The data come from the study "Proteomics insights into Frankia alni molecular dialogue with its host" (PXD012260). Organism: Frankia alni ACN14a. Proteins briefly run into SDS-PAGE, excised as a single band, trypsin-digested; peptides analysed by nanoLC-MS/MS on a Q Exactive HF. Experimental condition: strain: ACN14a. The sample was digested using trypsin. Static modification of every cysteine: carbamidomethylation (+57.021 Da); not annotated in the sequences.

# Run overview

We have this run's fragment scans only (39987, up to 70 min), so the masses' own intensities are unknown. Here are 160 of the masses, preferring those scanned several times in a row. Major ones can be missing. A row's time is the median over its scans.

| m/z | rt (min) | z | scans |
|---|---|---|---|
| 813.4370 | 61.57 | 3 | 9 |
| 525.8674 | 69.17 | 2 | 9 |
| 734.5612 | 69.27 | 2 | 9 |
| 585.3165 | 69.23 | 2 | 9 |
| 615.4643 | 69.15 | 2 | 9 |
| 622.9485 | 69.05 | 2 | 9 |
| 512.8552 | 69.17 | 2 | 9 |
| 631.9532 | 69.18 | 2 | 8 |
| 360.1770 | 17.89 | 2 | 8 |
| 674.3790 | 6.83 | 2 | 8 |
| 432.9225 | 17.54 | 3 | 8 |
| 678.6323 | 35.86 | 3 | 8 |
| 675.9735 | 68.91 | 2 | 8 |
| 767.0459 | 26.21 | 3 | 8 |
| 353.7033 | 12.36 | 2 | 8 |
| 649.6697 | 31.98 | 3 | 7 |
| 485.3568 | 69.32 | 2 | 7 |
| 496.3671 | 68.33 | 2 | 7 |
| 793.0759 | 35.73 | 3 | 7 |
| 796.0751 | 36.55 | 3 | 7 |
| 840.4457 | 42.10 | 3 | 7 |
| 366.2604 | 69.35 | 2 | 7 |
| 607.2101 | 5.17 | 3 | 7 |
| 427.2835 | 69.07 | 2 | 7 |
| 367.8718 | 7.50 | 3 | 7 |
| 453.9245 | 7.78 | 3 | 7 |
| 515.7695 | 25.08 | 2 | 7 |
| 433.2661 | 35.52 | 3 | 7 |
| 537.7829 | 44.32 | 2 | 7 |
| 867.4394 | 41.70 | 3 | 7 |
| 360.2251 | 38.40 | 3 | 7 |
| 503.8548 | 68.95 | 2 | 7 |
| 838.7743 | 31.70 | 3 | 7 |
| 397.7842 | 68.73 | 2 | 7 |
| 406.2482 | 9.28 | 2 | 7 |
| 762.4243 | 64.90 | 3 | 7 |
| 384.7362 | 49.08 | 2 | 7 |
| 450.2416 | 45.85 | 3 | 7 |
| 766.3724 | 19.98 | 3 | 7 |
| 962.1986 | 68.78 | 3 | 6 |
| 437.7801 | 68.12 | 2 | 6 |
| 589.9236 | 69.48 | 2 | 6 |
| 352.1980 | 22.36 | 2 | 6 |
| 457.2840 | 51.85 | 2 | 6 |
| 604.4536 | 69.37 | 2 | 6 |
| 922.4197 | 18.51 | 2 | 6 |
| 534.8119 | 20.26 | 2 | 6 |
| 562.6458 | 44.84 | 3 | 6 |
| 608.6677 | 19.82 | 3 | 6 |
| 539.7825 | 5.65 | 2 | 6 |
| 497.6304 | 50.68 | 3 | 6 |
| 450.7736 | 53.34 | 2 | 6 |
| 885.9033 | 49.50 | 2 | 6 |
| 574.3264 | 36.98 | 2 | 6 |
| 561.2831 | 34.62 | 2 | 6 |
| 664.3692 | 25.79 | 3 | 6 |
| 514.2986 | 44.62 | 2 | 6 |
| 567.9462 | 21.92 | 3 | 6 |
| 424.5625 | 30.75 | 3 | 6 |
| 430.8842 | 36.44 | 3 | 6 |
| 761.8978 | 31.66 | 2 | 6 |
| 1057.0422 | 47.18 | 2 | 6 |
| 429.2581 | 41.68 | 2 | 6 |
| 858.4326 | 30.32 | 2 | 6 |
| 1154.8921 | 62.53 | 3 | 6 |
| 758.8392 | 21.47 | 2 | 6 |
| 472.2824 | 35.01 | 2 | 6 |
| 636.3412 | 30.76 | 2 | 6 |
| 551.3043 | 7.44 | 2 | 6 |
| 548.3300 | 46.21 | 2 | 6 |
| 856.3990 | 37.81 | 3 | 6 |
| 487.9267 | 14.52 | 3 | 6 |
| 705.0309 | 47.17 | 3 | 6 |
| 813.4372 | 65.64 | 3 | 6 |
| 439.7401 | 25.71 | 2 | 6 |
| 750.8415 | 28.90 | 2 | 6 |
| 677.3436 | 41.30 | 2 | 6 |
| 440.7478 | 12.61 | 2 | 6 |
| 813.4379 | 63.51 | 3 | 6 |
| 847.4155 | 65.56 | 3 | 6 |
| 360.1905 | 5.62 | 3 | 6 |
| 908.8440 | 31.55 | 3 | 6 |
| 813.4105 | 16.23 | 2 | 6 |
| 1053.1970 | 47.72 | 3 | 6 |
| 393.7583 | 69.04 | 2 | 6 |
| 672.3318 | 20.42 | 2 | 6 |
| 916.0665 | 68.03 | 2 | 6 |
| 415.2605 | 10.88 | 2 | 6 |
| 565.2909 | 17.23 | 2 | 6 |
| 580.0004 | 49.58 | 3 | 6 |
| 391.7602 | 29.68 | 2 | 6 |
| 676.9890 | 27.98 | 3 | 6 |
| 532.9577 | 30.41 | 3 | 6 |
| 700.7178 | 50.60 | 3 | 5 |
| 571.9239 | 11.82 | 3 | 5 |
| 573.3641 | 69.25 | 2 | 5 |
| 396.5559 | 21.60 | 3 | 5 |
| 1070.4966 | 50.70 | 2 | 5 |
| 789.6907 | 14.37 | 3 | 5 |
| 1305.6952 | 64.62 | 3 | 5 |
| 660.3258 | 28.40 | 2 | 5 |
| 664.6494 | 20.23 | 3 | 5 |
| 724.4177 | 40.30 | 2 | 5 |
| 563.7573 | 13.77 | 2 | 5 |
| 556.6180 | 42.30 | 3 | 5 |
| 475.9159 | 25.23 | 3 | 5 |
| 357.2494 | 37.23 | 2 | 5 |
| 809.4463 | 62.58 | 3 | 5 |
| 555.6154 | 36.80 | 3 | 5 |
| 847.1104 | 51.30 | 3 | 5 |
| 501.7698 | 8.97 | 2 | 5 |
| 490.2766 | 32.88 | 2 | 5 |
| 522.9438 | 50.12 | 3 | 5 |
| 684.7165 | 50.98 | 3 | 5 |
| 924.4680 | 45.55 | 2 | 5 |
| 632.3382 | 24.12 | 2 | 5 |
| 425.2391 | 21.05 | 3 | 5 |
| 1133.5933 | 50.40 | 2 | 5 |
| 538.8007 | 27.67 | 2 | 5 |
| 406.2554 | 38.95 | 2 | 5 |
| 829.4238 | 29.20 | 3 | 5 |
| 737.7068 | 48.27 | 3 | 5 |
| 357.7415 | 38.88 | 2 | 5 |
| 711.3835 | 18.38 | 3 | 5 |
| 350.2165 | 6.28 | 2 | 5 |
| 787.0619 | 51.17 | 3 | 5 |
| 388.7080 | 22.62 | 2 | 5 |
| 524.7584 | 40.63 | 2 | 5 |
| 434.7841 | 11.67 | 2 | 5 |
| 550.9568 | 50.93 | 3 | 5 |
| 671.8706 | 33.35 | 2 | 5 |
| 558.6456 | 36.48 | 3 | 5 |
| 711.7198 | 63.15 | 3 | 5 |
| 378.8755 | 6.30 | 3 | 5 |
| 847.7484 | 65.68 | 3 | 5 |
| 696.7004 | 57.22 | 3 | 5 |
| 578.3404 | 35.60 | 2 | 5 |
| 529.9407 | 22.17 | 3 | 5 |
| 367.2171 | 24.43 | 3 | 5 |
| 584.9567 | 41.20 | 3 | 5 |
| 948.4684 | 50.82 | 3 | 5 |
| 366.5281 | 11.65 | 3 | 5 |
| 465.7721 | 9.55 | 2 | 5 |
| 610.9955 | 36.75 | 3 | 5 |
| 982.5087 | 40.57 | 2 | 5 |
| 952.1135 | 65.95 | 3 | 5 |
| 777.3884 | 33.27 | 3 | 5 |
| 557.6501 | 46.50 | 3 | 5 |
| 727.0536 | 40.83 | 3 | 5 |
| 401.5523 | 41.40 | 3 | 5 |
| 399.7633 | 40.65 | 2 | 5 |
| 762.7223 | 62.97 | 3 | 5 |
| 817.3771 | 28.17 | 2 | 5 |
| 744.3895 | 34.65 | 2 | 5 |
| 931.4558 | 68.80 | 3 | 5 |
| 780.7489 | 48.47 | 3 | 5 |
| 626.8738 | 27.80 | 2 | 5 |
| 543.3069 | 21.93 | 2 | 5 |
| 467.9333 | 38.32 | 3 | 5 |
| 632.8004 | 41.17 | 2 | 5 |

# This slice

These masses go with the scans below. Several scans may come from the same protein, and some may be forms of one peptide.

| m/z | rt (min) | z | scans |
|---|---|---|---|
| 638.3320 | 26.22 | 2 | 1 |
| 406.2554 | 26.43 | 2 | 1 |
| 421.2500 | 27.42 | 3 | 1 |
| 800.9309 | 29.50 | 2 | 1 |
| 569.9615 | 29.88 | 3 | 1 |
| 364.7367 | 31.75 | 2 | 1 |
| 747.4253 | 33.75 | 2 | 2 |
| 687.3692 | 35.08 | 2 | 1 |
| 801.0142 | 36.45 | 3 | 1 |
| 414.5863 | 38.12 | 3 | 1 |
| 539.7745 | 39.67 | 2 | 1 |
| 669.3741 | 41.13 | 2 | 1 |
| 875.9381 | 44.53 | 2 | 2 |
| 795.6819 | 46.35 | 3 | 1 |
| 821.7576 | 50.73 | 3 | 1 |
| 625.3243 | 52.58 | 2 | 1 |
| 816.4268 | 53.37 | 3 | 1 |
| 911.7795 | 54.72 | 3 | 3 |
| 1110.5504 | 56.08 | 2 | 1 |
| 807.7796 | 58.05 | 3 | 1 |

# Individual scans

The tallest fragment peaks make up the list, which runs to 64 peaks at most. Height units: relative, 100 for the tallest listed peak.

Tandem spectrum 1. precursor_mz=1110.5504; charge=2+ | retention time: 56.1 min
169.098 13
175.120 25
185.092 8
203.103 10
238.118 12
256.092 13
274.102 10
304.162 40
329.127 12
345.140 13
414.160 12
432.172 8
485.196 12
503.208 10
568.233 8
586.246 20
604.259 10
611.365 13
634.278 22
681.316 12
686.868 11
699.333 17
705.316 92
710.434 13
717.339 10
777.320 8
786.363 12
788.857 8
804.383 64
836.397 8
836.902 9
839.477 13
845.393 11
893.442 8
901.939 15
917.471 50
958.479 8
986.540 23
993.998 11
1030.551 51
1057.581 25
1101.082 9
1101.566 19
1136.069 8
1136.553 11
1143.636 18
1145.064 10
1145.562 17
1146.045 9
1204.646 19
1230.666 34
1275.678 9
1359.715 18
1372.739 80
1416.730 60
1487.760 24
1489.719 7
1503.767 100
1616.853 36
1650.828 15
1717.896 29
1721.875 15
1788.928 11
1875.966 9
Fragment annotation:
ion	m/z
y1 +R	175.120
y2 +E	304.162
y5 +NTD	634.278
y6 +A	705.316
y8 +LV	917.471
y9 +L	1030.551
y10 +I	1143.636
y11 +S	1230.666
y12 +E	1359.715
y14 +SG	1503.767
y15 +L	1616.853
y16 +T	1717.896
y17 +A	1788.928
y18 +S	1875.966
b3 +DTG	274.102
b4 +A	345.140
b5 +S	432.172
b6 +A	503.208
b7 +T	604.259
b8 +L	717.339
b9 +S	804.383
b15	1416.730
y20-NH3(2+)	993.998
b3-H2O	256.092
b5-H2O	414.160
b6-H2O	485.196
b7-H2O	586.246
b8-H2O	699.333
b9-H2O	786.363
Ranked matches:
  DTGASATLSGESILLVANTDER (prob. 99%)

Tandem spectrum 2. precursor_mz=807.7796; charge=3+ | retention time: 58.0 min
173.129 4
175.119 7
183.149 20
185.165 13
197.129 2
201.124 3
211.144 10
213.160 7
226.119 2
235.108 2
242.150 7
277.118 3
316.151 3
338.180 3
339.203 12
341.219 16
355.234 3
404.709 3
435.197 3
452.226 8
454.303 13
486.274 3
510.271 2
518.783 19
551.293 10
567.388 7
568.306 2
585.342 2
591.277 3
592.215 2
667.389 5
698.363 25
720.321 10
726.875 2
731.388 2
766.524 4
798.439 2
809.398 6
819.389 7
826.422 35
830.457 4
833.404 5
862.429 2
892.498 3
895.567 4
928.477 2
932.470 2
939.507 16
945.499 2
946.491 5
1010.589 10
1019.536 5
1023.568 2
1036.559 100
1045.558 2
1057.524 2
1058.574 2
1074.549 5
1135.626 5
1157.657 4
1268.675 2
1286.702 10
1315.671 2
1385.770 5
Fragment annotation:
ion	m/z
y1 +R	175.119
y2 +Y	338.180
y3 +N	452.226
y4 +V	551.293
y5 +F	698.363
y6 +Q	826.422
y7 +L	939.507
y8 +P	1036.559
y8(2+)	518.783
y9 +V	1135.626
b2 +VI	213.160
b3 +Q	341.219
b4 +L	454.303
b5 +L	567.388
b7 +KA	766.524
b8 +E	895.567
b9 +D	1010.589
b10 +F	1157.657
b11 +E	1286.702
b12 +V	1385.770
y3-NH3	435.197
y6-NH3	809.398
y8-NH3	1019.536
y8-NH3(2+)	510.271
a2	185.165
internal PL-CO	183.149
internal VP	197.129
internal PL	211.144
internal IQ	242.150
internal FE	277.118
internal PLQ	339.203
internal IQL	355.234
internal PLQF	486.274
internal PLQFV	585.342
Ranked matches:
  VIQLLKAEDFEVPLQFVNYR (prob. 99%)

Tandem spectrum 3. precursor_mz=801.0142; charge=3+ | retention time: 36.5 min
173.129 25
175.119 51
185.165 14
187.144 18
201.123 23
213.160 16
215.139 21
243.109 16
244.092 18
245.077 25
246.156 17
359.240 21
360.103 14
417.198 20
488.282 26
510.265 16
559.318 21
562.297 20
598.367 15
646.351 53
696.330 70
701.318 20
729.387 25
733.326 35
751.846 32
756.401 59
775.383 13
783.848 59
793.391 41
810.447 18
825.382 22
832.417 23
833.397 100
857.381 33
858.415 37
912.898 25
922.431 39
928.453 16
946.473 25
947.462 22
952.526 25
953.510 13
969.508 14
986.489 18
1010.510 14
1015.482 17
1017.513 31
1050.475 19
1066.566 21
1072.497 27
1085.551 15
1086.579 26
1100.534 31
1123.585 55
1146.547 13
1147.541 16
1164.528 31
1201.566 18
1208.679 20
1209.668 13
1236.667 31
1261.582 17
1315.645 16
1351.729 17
Fragment annotation:
ion	m/z
y1 +R	175.119
y4 +TAY	510.265
y6 +GE	696.330
y7 +H	833.397
y7(2+)	417.198
y8 +L	946.473
y9 +A	1017.513
y10 +E	1146.547
y11 +D	1261.582
y13(2+) +GM(+15.99)	733.326
y14(2+) +T	783.848
y15(2+) +F	857.381
b2 +LS	201.123
y8-H2O	928.453
y13-CH4SO(2+)	701.318
y14-CH4SO(2+)	751.846
y15-CH4SO(2+)	825.382
y16-NH3(2+)	912.898
a2	173.129
internal DED	360.103
y10+i	1147.541
Ranked matches:
  LSDEDQFTGM(+15.99)DEALHGETAYR (prob. 99%)

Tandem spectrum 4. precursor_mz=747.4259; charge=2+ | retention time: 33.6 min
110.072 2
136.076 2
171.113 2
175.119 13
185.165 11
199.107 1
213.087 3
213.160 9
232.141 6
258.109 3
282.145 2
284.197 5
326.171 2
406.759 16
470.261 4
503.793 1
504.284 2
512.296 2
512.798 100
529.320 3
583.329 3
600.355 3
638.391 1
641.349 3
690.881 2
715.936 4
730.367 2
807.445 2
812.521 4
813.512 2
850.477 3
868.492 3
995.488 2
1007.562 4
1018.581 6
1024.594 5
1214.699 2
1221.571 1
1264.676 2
Fragment annotation:
ion	m/z
y1 +R	175.119
y4 +PTR	529.320
y5 +A	600.355
y7(2+) +LV	406.759
y9 +PD	1024.594
y9(2+)	512.798
y12(2+) +AAD	641.349
y13(2+) +V	690.881
b2 +LV	213.160
b3 +A	284.197
b5 +AD	470.261
y4-NH3	512.296
y5-NH3	583.329
y9-NH3	1007.562
y9-H2O(2+)	503.793
y9-NH3(2+)	504.284
a2	185.165
internal VA	171.113
internal PT	199.107
internal DP	213.087
internal AAD	258.109
internal PDL	326.171
Ranked matches:
  LVAADPDLVAPTRR (prob. 99%)

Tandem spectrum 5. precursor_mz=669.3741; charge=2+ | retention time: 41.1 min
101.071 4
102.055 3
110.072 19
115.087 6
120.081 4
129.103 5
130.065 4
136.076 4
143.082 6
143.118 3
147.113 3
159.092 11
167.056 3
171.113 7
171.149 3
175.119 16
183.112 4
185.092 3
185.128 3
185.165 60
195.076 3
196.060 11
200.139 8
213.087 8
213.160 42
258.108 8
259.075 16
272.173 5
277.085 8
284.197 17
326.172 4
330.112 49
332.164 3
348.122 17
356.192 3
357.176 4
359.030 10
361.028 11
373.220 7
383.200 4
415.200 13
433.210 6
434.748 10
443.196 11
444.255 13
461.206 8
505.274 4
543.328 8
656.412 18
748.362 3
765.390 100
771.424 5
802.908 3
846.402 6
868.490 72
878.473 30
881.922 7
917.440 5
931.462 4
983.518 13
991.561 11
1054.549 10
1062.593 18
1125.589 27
Compared with scan 4, this peptide measures about 156.10 Da lighter. Shared peaks include scan 4's b2, b3 and y1. Moved by the same mass, divided by the ion's charge: that scan's y4 to 373.220 (y3 here), y5 to 444.255 (y4 here), y9 to 868.490 (y8 here), y9(2+) to 434.748 (y8(2+) here).
Fragment annotation:
ion	m/z
y1 +R	175.119
y3 +PT	373.220
y4 +A	444.255
y5 +V	543.328
y6 +L	656.412
y8 +PD	868.490
y8(2+)	434.748
y9 +D	983.518
y10 +A	1054.549
y11 +A	1125.589
b2 +LV	213.160
b3 +A	284.197
b11	1062.593
y3-NH3	356.192
a2	185.165
internal AA-CO	115.087
internal AA	143.082
internal VA-CO	143.118
internal VA	171.113
internal DP-CO	185.092
internal DP	213.087
internal AAD	258.108
internal PDL	326.172
internal VAAD	357.176
Ranked matches:
  LVAADPDLVAPTR (prob. 99%)
Looks chimeric with: EM(+15.99)ALLPYTASAR (2+, m/z 669.84): b2 277.085, b3 348.122, b4 461.206, y5 505.274, y7 765.390, y8 878.473, y9 991.561

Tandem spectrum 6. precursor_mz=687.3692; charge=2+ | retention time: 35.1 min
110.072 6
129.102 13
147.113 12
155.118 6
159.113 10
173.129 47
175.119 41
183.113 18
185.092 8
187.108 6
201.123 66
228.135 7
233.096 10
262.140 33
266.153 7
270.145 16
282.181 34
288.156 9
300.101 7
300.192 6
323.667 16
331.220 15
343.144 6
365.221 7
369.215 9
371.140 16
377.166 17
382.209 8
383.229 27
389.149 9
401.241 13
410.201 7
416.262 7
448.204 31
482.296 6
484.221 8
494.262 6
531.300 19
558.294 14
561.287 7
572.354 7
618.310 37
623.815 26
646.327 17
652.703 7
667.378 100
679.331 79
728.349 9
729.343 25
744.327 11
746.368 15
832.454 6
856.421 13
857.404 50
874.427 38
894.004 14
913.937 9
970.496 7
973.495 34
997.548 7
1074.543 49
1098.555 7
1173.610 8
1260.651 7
Fragment annotation:
ion	m/z
y1 +K	147.113
y2 +D	262.140
y3 +D	377.166
y4 +A	448.204
y5 +I	561.287
y6 +G	618.310
y7 +Q	746.368
y8 +Q	874.427
y9 +V	973.495
y10 +T	1074.543
y11 +V	1173.610
y12 +S	1260.651
b2 +LS	201.123
b3 +V	300.192
b4 +T	401.241
y1-H2O	129.102
y7-NH3	729.343
y8-H2O	856.421
y8-NH3	857.404
b2-H2O	183.113
b3-H2O	282.181
b4-H2O	383.229
b5-H2O	482.296
a2	173.129
internal SV-CO	159.113
internal SV	187.108
internal VQ	228.135
internal SVT-H2O	270.145
internal SVT	288.156
Ranked matches:
  LSVTVQQGIADDK (prob. 99%)

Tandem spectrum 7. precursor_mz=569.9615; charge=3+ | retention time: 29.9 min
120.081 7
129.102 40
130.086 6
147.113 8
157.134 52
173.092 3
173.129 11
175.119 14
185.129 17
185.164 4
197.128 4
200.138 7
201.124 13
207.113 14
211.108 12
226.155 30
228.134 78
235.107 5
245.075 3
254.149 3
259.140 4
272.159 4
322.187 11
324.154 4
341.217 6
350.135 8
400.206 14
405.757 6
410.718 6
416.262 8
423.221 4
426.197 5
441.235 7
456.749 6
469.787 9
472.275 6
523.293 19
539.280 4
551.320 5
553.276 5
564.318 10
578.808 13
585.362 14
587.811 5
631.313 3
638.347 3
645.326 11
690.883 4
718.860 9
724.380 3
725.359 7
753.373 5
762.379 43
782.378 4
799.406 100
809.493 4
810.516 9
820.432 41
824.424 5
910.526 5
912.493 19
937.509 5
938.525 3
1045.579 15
Fragment annotation:
ion	m/z
y1 +R	175.119
y2 +F	322.187
y7	820.432
y7(2+)	410.718
y9 +PK	1045.579
y9(2+)	523.293
y10(2+) +E	587.811
y11(2+) +D	645.326
y12(2+) +F	718.860
y13(2+) +S	762.379
b2 +AL	185.129
b3 +S	272.159
y10-H2O(2+)	578.808
y13-H2O(2+)	753.373
b3-H2O	254.149
a2	157.134
internal SFD	350.135
imm(F)	120.081
Ranked matches:
  ALSFDEPKPSGKEFR (prob. 99%)
Looks chimeric with: TVIVATGSAYR (2+, m/z 569.32): b2 201.124, y5 553.276, b6 585.362, y7 725.359, y8 824.424, y9 937.509

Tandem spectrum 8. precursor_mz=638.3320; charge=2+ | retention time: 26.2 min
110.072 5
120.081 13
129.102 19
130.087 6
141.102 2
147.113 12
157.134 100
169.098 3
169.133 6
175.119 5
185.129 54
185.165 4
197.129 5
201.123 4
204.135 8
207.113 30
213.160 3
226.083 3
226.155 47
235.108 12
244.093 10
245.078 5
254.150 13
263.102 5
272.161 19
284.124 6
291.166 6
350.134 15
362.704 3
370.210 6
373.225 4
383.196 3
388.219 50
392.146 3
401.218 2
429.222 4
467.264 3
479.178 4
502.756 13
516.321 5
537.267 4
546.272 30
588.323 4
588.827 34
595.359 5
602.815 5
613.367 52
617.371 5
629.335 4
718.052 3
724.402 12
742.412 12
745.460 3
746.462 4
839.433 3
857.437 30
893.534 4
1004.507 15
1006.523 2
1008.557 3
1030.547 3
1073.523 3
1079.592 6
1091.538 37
Relative to scan 7, this peptide measures about 432.21 Da lighter. Shared peaks include that scan's b2 and b3. Moved by the same mass, divided by the ion's charge: that scan's y7 to 388.219 (y4 here), y9 to 613.367 (y6 here), y11(2+) to 429.222 (y8(2+) here), y12(2+) to 502.756 (y9(2+) here), y13(2+) to 546.272 (y10(2+) here).
Fragment annotation:
ion	m/z
y1 +K	147.113
y2 +G	204.135
y3 +S	291.166
y4 +P	388.219
y6 +PK	613.367
y7 +E	742.412
y8 +D	857.437
y8(2+)	429.222
y9 +F	1004.507
y9(2+)	502.756
y10 +S	1091.538
y10(2+)	546.272
y11(2+) +L	602.815
b2 +AL	185.129
b3 +S	272.161
y1-H2O	129.102
y1-NH3	130.087
y4-H2O	370.210
y6-H2O	595.359
y7-H2O	724.402
y7-H2O(2+)	362.704
y8-H2O	839.433
y10-H2O	1073.523
y10-H2O(2+)	537.267
b3-H2O	254.150
b4-H2O	401.218
a2	157.134
internal LS	201.123
internal SF-CO	207.113
internal PK	226.155
internal SF	235.108
internal DE	245.078
internal FD	263.102
internal SFD	350.134
internal FDE	392.146
internal PKPSG	467.264
internal SFDE	479.178
imm(F)	120.081
Ranked matches:
  ALSFDEPKPSGK (prob. 99%)

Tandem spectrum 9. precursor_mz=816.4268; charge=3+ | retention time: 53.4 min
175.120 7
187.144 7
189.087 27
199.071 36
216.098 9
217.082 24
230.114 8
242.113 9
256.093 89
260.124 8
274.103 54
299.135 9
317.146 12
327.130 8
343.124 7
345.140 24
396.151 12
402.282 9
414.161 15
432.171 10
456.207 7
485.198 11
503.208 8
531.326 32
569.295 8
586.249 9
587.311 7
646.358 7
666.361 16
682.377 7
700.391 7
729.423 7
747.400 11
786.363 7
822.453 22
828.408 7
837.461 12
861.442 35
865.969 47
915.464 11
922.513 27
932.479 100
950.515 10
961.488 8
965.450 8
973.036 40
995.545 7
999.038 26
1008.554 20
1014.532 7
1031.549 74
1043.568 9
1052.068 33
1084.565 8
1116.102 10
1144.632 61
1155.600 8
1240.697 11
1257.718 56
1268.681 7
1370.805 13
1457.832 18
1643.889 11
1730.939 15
Relative to scan 1, the neutral mass is about 227.17 Da heavier. Recurring here: scan 1's b3, b4, b5 and b6. Shifted by that mass: that scan's y1 to 402.282 (y3 here), y2 to 531.326 (y4 here), y5 to 861.442 (y7 here), y6 to 932.479 (y8 here), y8 to 1144.632 (y10 here).
Fragment annotation:
ion	m/z
y3 +RVK	402.282
y4 +E	531.326
y5 +D	646.358
y6 +T	747.400
y7 +N	861.442
y8 +A	932.479
y9 +V	1031.549
y10 +L	1144.632
y11 +L	1257.718
y12 +I	1370.805
y13 +S	1457.832
y13(2+)	729.423
y15 +GE	1643.889
y15(2+)	822.453
y16 +S	1730.939
y16(2+)	865.969
y17(2+) +L	922.513
y18(2+) +T	973.036
y19(2+) +A	1008.554
y20(2+) +S	1052.068
y22(2+) +GA	1116.102
b2 +DT	217.082
b3 +G	274.103
b4 +A	345.140
b5 +S	432.171
b6 +A	503.208
y11-NH3	1240.697
b2-H2O	199.071
b3-H2O	256.093
b4-H2O	327.130
b5-H2O	414.161
b6-H2O	485.198
b7-H2O	586.249
b9-H2O	786.363
a2	189.087
a4	317.146
internal NT	216.098
internal TGA	230.114
internal SAT-H2O	242.113
internal SAT	260.124
Ranked matches:
  DTGASATLSGESILLVANTDERVK (prob. 99%)

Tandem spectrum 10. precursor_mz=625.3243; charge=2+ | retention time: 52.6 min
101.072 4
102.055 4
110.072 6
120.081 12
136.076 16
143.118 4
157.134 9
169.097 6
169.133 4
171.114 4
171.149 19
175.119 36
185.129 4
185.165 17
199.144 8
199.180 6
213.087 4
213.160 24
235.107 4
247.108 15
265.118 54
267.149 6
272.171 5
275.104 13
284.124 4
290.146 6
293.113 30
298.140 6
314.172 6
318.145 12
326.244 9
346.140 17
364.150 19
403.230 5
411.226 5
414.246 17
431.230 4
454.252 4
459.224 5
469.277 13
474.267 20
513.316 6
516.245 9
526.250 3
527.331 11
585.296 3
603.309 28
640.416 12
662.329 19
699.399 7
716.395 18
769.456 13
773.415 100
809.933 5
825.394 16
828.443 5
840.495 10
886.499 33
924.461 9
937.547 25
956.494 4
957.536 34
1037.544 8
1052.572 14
Fragment annotation:
ion	m/z
y1 +R	175.119
y2 +D	290.146
y3 +L	403.230
y4 +A	474.267
y5 +E	603.309
y6 +L	716.395
y7 +G	773.415
y8 +L	886.499
y9 +A	957.536
b2 +EY	293.113
b3 +A	364.150
y5-H2O	585.296
b2-H2O	275.104
b3-H2O	346.140
b4-H2O	459.224
b5-H2O	516.245
a1	102.055
a2	265.118
internal LG-CO	143.118
internal AL-CO	157.134
internal LG	171.114
internal AL	185.129
internal YA	235.107
internal LEA	314.172
imm(Y)	136.076
Ranked matches:
  EYALGLEALDR (prob. 99%)
Looks chimeric with: LVLVYPMTTGR (2+, m/z 625.35): b2 213.160, b3 326.244, y6 662.329, y7 825.394, y8 924.461, y9 1037.544

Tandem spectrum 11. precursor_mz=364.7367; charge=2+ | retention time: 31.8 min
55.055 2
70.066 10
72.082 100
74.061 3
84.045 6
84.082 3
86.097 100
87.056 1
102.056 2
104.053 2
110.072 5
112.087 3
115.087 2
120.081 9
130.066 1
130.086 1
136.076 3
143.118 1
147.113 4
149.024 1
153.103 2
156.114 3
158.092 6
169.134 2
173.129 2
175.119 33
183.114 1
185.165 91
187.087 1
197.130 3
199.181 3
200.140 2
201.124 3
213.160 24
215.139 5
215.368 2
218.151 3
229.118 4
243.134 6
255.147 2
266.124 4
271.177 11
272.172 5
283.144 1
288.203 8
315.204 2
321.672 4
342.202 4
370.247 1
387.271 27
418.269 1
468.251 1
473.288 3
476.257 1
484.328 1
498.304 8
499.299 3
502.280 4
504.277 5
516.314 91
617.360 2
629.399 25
Fragment annotation:
ion	m/z
y1 +K	147.113
y6	516.314
b2 +LV	213.160
y1-NH3	130.086
a2	185.165
imm(V)	72.082
imm(K-NH3)	84.082
imm(L/I)	86.097
Ranked matches:
  LVAAVAGK (prob. 35%)

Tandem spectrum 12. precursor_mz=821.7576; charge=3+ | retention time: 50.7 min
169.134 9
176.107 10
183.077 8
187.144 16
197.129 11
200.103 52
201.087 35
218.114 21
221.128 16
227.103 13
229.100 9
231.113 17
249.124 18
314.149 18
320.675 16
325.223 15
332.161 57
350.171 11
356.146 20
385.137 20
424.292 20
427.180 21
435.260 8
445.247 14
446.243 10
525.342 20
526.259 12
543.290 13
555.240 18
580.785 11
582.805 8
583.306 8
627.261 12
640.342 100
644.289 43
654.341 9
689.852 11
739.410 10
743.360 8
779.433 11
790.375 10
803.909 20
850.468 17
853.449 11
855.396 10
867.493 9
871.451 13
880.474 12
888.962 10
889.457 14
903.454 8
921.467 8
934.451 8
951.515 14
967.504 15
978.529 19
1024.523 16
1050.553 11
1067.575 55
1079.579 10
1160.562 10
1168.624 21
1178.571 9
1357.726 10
Fragment annotation:
ion	m/z
y2 +QA	218.114
y6	644.289
y7 +V	743.360
y8 +K	871.451
y10 +PV	1067.575
y11 +T	1168.624
b2 +FT	249.124
b3 +T	350.171
b10	921.467
y2-H2O	200.103
y2-NH3	201.087
y6-NH3	627.261
y8-H2O	853.449
y10-NH3	1050.553
b2-H2O	231.113
b3-H2O	332.161
b4-H2O	445.247
b9-H2O	790.375
b10-H2O	903.454
b13-H2O	1178.571
a2	221.128
internal PVK	325.223
internal PEE	356.146
internal PVKV	424.292
internal PEEA	427.180
internal PEEAQ	555.240
Ranked matches:
  FTTIGGSGSLSTSVTPVKVPEEAQA (prob. 90%)

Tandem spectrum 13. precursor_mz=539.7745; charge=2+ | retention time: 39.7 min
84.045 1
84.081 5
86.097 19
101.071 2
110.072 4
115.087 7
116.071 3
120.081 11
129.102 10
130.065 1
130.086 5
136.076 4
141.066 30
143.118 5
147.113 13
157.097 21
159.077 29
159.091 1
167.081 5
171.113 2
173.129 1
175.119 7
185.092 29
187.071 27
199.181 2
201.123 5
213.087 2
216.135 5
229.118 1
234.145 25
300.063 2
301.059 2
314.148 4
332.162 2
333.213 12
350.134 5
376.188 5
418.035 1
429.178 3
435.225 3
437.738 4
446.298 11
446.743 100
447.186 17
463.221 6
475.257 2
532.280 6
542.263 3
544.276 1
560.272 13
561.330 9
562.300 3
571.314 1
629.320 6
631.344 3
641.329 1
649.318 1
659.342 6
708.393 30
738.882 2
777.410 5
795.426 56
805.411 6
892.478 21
Fragment annotation:
ion	m/z
y1 +K	147.113
y2 +S	234.145
y3 +V	333.213
y4 +I	446.298
y5 +D	561.330
y6 +F	708.393
y7 +S	795.426
y8 +P	892.478
y8(2+)	446.743
b2 +AD	187.071
y1-H2O	129.102
y1-NH3	130.086
y2-H2O	216.135
y7-H2O	777.410
y8-H2O(2+)	437.738
a2	159.077
internal PS-CO	157.097
internal PS-H2O	167.081
internal PS	185.092
internal DI-CO	201.123
internal DP	213.087
internal DI	229.118
internal PSF-H2O	314.148
internal PSF	332.162
internal SFD	350.134
internal FDI	376.188
internal DPSF	447.186
internal SFDI	463.221
internal FDIV	475.257
internal PSFDI	560.272
internal PSFDIV	659.342
imm(K-NH3)	84.081
imm(L/I)	86.097
imm(F)	120.081
Ranked matches:
  ADPSFDIVSK (prob. 99%)

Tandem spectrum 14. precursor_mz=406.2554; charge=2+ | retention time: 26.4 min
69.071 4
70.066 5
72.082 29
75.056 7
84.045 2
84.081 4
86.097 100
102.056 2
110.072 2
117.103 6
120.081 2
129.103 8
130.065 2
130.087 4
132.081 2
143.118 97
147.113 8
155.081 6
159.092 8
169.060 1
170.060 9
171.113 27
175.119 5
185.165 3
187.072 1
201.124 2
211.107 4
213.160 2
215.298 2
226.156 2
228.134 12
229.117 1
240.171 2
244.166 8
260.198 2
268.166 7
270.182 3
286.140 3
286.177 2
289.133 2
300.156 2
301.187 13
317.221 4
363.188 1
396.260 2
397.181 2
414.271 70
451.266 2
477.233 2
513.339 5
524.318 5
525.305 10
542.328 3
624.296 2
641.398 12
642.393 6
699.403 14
Fragment annotation:
ion	m/z
y1 +K	147.113
y2 +L	260.198
y3 +G	317.221
y4 +P	414.271
y5 +Q	542.328
y6 +V	641.398
b2 +GI	171.113
b3 +V	270.182
y1-H2O	129.103
y1-NH3	130.087
y4-H2O	396.260
y5-NH3	525.305
a2	143.118
internal PG	155.081
internal IV-CO	185.165
internal IV	213.160
internal VQ	228.134
internal PGL	268.166
imm(P)	70.066
imm(V)	72.082
imm(Q-NH3)	84.045
imm(K-NH3)	84.081
imm(L/I)	86.097
Ranked matches:
  GIVQPGLK (prob. 99%)
Looks chimeric with: IGEVIGPK (2+, m/z 406.75): y2 244.166, b3 300.156, y3 301.187, y5 513.339, y7 699.403

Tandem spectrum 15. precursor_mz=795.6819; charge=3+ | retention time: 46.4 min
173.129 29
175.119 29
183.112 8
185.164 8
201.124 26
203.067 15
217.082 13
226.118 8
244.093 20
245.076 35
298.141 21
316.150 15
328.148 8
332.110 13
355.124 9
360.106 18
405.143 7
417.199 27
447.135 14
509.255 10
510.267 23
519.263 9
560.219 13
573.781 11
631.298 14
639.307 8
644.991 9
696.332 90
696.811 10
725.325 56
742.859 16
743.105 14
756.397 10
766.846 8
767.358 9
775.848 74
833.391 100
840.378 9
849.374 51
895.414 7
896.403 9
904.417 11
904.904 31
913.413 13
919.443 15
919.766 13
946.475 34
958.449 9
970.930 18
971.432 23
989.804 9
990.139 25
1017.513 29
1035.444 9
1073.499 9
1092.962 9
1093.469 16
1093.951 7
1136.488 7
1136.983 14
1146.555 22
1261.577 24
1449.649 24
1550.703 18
Relative to scan 3, the neutral mass is about 16.00 Da lighter. Shared peaks include that scan's y4, y6, y7, y7(2+), y8, y9, y10 and y11. Moved by the same mass, divided by the ion's charge: scan 3's y13(2+) to 725.325, y14(2+) to 775.848.
Fragment annotation:
ion	m/z
y1 +R	175.119
y4 +TAY	510.267
y5 +E	639.307
y6 +G	696.332
y7 +H	833.391
y7(2+)	417.199
y8 +L	946.475
y9 +A	1017.513
y9(2+)	509.255
y10 +E	1146.555
y10(2+)	573.781
y11 +D	1261.577
y11(2+)	631.298
y12(2+) +M	696.811
y13 +G	1449.649
y13(2+)	725.325
y14 +T	1550.703
y14(2+)	775.848
y16(2+) +QF	913.413
y17(2+) +D	970.930
y18(2+) +E	1035.444
y19(2+) +D	1092.962
b2 +LS	201.124
b3 +D	316.150
b5 +ED	560.219
y14-H2O(2+)	766.846
y15-H2O(2+)	840.378
y16-NH3(2+)	904.904
b2-H2O	183.112
b3-H2O	298.141
a2	173.129
internal SD	203.067
internal DE-CO	217.082
internal DQ	244.093
internal DE	245.076
internal SDE	332.110
internal DED	360.106
internal TGMD	405.143
internal SDED	447.135
y17(2+)+i	971.432
y19(2+)+i	1093.469
Ranked matches:
  LSDEDQFTGMDEALHGETAYR (prob. 99%)

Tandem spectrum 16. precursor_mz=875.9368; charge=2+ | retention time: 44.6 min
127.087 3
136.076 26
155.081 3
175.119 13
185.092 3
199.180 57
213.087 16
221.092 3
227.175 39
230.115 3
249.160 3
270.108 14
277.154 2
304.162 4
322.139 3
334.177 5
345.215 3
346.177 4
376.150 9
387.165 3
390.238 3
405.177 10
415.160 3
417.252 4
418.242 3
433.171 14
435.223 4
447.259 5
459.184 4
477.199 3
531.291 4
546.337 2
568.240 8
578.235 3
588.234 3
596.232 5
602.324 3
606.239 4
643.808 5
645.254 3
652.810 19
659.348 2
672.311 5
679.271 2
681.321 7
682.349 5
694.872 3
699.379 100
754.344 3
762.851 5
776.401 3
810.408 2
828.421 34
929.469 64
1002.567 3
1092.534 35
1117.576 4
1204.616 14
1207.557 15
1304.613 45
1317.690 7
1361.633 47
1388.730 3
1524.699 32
Fragment annotation:
ion	m/z
y1 +R	175.119
y2 +E	304.162
y4 +NL	531.291
y5 +A	602.324
y6 +P	699.379
y7 +E	828.421
y8 +T	929.469
y9 +Y	1092.534
y10 +D	1207.557
y11 +P	1304.613
y11(2+)	652.810
y12 +G	1361.633
y12(2+)	681.321
y13 +Y	1524.699
y13(2+)	762.851
b2 +II	227.175
b3 +Y	390.238
b4 +G	447.259
y6-NH3	682.349
y7-H2O	810.408
y11-H2O(2+)	643.808
y12-H2O(2+)	672.311
y13-NH3(2+)	754.344
a2	199.180
internal GP-CO	127.087
internal GP	155.081
internal PD-CO	185.092
internal PD	213.087
internal YG	221.092
internal IY-CO	249.160
internal GPD	270.108
internal IY	277.154
internal IYG	334.177
internal PDY	376.150
internal YGPD	433.171
internal PDYT	477.199
internal PDYTE	606.239
imm(Y)	136.076
Ranked matches:
  IIYGPDYTEPANLER (prob. 99%)

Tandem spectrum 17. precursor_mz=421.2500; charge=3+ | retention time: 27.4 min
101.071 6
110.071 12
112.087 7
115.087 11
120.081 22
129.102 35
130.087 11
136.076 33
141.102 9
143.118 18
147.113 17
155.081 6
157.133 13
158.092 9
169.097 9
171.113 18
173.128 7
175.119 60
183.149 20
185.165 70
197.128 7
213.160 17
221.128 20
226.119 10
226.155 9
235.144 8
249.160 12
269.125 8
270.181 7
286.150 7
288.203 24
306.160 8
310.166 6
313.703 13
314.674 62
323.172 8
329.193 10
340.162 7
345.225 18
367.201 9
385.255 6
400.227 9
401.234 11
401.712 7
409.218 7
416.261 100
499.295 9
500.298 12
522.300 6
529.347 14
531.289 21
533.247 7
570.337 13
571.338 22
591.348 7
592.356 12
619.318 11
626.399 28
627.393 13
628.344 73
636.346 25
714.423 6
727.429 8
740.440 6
Fragment annotation:
ion	m/z
y1 +R	175.119
y2 +L	288.203
y3 +G	345.225
y4 +A	416.261
y5 +I	529.347
y6 +P	626.399
y6(2+)	313.703
y7 +N	740.440
b2 +AP	169.097
b5 +KPQ	522.300
b6 +N	636.346
b7(2+) +P	367.201
y1-NH3	158.092
b6-NH3	619.318
b6-NH3(2+)	310.166
a2	141.102
internal PQN	340.162
imm(Q)	101.071
imm(R-NH3)	112.087
Ranked matches:
  APKPQNPIAGLR (prob. 99%)

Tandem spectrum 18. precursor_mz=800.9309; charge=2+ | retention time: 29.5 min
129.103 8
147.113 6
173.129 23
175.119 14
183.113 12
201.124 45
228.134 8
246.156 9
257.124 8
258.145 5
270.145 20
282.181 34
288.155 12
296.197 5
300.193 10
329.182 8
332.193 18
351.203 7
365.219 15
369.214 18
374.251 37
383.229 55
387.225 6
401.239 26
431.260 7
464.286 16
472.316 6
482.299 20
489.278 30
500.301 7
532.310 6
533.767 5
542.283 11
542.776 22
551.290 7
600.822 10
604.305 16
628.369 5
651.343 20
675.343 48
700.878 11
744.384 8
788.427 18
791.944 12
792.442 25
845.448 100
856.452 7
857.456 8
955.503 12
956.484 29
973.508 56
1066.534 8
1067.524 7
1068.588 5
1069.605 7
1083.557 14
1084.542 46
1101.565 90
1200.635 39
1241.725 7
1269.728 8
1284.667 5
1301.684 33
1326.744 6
Against scan 6, this peptide measures about 227.12 Da heavier. Recurring here: scan 6's b2, b3 and b4. Moved by the same mass: scan 6's y4 to 675.343 (y6 here), y5 to 788.427 (y7 here), y6 to 845.448 (y8 here), y7 to 973.508 (y9 here), y8 to 1101.565 (y10 here).
Fragment annotation:
ion	m/z
y1 +R	175.119
y2 +A	246.156
y3 +K	374.251
y4 +D	489.278
y5 +D	604.305
y6 +A	675.343
y7 +I	788.427
y8 +G	845.448
y9 +Q	973.508
y10 +Q	1101.565
y10(2+)	551.290
y11 +V	1200.635
y11(2+)	600.822
y12 +T	1301.684
y12(2+)	651.343
y13(2+) +V	700.878
b2 +LS	201.124
b3 +V	300.193
b4 +T	401.239
b6 +VQ	628.369
y9-H2O	955.503
y9-NH3	956.484
y10-H2O	1083.557
y10-NH3	1084.542
y10-H2O(2+)	542.283
y10-NH3(2+)	542.776
y12-NH3	1284.667
b2-H2O	183.113
b3-H2O	282.181
b4-H2O	383.229
b5-H2O	482.299
a2	173.129
internal VQ	228.134
internal QQ	257.124
internal SVT-H2O	270.145
internal SVT	288.155
internal TVQ	329.182
internal SVTV	387.225
Ranked matches:
  LSVTVQQGIADDKAR (prob. 90%)
Looks chimeric with: RVEKVEDVLTVGQK (2+, m/z 800.46): y1 147.113, y3 332.193, y4 431.260, y5 532.310, b7 856.452

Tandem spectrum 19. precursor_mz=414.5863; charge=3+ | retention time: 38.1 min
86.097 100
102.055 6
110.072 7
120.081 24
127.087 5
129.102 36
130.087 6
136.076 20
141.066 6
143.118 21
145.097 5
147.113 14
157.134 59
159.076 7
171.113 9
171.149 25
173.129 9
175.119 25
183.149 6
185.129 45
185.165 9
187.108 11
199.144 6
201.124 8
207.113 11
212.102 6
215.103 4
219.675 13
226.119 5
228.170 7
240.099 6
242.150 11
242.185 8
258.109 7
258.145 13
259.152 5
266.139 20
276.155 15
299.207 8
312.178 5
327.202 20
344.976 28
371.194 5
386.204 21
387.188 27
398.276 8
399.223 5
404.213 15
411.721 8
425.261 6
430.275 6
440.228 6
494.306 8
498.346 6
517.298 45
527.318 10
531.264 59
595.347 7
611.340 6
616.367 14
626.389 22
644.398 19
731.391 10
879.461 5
Fragment annotation:
ion	m/z
y1 +K	147.113
y2 +E	276.155
y3 +Q	404.213
y4 +L	517.298
y4(2+)	259.152
y5 +V	616.367
y6 +D	731.391
b2 +VK	228.170
b3 +A	299.207
b4 +V	398.276
b6 +LD	626.389
y1-H2O	129.102
y1-NH3	130.087
y2-H2O	258.145
y3-H2O	386.204
y3-NH3	387.188
internal LQE	371.194
internal AVLD	399.223
imm(L/I)	86.097
imm(E)	102.055
Ranked matches:
  VKAVLDVLQEK (prob. 99%)

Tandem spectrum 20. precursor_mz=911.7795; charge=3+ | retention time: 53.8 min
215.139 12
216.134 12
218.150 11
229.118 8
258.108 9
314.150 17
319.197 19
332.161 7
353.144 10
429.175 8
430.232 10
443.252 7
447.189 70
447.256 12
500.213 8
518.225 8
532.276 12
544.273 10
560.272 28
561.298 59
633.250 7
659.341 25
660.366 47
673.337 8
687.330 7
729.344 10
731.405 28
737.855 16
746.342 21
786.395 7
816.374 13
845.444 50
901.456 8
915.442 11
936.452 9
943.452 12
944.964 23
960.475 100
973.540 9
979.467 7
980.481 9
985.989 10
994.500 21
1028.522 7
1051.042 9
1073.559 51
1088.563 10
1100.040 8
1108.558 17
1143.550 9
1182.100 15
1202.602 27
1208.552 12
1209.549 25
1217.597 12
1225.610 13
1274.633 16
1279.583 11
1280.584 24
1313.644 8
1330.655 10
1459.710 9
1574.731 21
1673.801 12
Fragment annotation:
ion	m/z
y2 +AK	218.150
y3 +T	319.197
y4 +Q	447.256
y5 +N	561.298
y6 +V	660.366
y7 +A	731.405
y8 +N	845.444
y9 +D	960.475
y10 +I	1073.559
y11 +E	1202.602
y12 +Q	1330.655
y13 +E	1459.710
y14 +D	1574.731
y15 +V	1673.801
y16(2+) +K	901.456
y17(2+) +S	944.964
y18(2+) +V	994.500
y19(2+) +I	1051.042
y20(2+) +D	1108.558
y21(2+) +F	1182.100
y22(2+) +S	1225.610
b5	518.225
b6 +D	633.250
b7 +I	746.342
b12	1274.633
y4-NH3	430.232
y5-NH3	544.273
y9-NH3	943.452
y12-NH3	1313.644
y17-NH3(2+)	936.452
y18-NH3(2+)	985.989
y20-NH3(2+)	1100.040
b4-H2O	353.144
b5-H2O	500.213
internal SK	216.134
internal DI	229.118
internal EQ	258.108
internal PSF-H2O	314.150
internal PSF	332.161
internal DPSF	447.189
internal PSFDI	560.272
internal PSFDIV	659.341
Ranked matches:
  ADPSFDIVSKVDEQEIDNAVNQTAK (prob. 99%)

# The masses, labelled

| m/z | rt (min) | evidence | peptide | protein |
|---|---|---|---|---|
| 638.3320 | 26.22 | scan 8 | ALSFDEPKPSGK | FRAAL1054 |
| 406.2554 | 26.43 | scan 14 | GIVQPGLK | Serine/threonine protein phosphatase (Q0RTY8) |
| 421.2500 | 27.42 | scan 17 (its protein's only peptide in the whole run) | APKPQNPIAGLR | Uncharacterized protein (Q0RF22) (rests on one peptide) |
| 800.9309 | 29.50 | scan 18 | LSVTVQQGIADDKAR | FRAAL1054 |
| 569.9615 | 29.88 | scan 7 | ALSFDEPKPSGKEFR | FRAAL1054 |
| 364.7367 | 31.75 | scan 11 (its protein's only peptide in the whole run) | LVAAVAGK (only a guess) | Uncharacterized protein (Q0RSJ0), if the peptide is right (rests on one peptide) |
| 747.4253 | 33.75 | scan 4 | LVAADPDLVAPTRR | Serine/threonine protein phosphatase (Q0RTY8) |
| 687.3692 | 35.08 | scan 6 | LSVTVQQGIADDK | FRAAL1054 |
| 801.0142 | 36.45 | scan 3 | LSDEDQFTGM(+15.99)DEALHGETAYR | amtB |
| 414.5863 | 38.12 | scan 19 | VKAVLDVLQEK | FRAAL1054 |
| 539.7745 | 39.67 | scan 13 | ADPSFDIVSK | FRAAL1054 |
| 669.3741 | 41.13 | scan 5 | LVAADPDLVAPTR | Serine/threonine protein phosphatase (Q0RTY8) |
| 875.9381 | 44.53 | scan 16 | IIYGPDYTEPANLER | Serine/threonine protein phosphatase (Q0RTY8) |
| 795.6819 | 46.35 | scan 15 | LSDEDQFTGMDEALHGETAYR | amtB |
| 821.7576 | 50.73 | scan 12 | FTTIGGSGSLSTSVTPVKVPEEAQA | amtB |
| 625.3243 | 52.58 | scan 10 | EYALGLEALDR | Serine/threonine protein phosphatase (Q0RTY8) |
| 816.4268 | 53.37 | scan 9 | DTGASATLSGESILLVANTDERVK | FRAAL1054 |
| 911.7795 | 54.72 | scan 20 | ADPSFDIVSKVDEQEIDNAVNQTAK | FRAAL1054 |
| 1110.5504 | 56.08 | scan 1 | DTGASATLSGESILLVANTDER | FRAAL1054 |
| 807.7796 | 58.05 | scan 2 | VIQLLKAEDFEVPLQFVNYR | FRAAL1054 |

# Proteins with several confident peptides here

- Scans 1, 2, 6, 7, 8, 9, 13, 18, 19 and 20: 10 peptides of Nucleotide-binding protein FRAAL1054 (FRAAL1054, Q0RRU6). These scans cover residues 2-26, 36-68, 78-107 and 143-162 of its 162 residues.
- Scans 3, 12 and 15: 2 peptides of Ammonium transporter (amtB, Q0RS93). These scans cover residues 351-396 of its 396 residues.
- Scans 4, 5, 10, 14 and 16: 5 peptides of Serine/threonine protein phosphatase (FRAAL0280, Q0RTY8). These scans cover residues 759-772, 815-822, 831-845 and 861-871 of its 900 residues.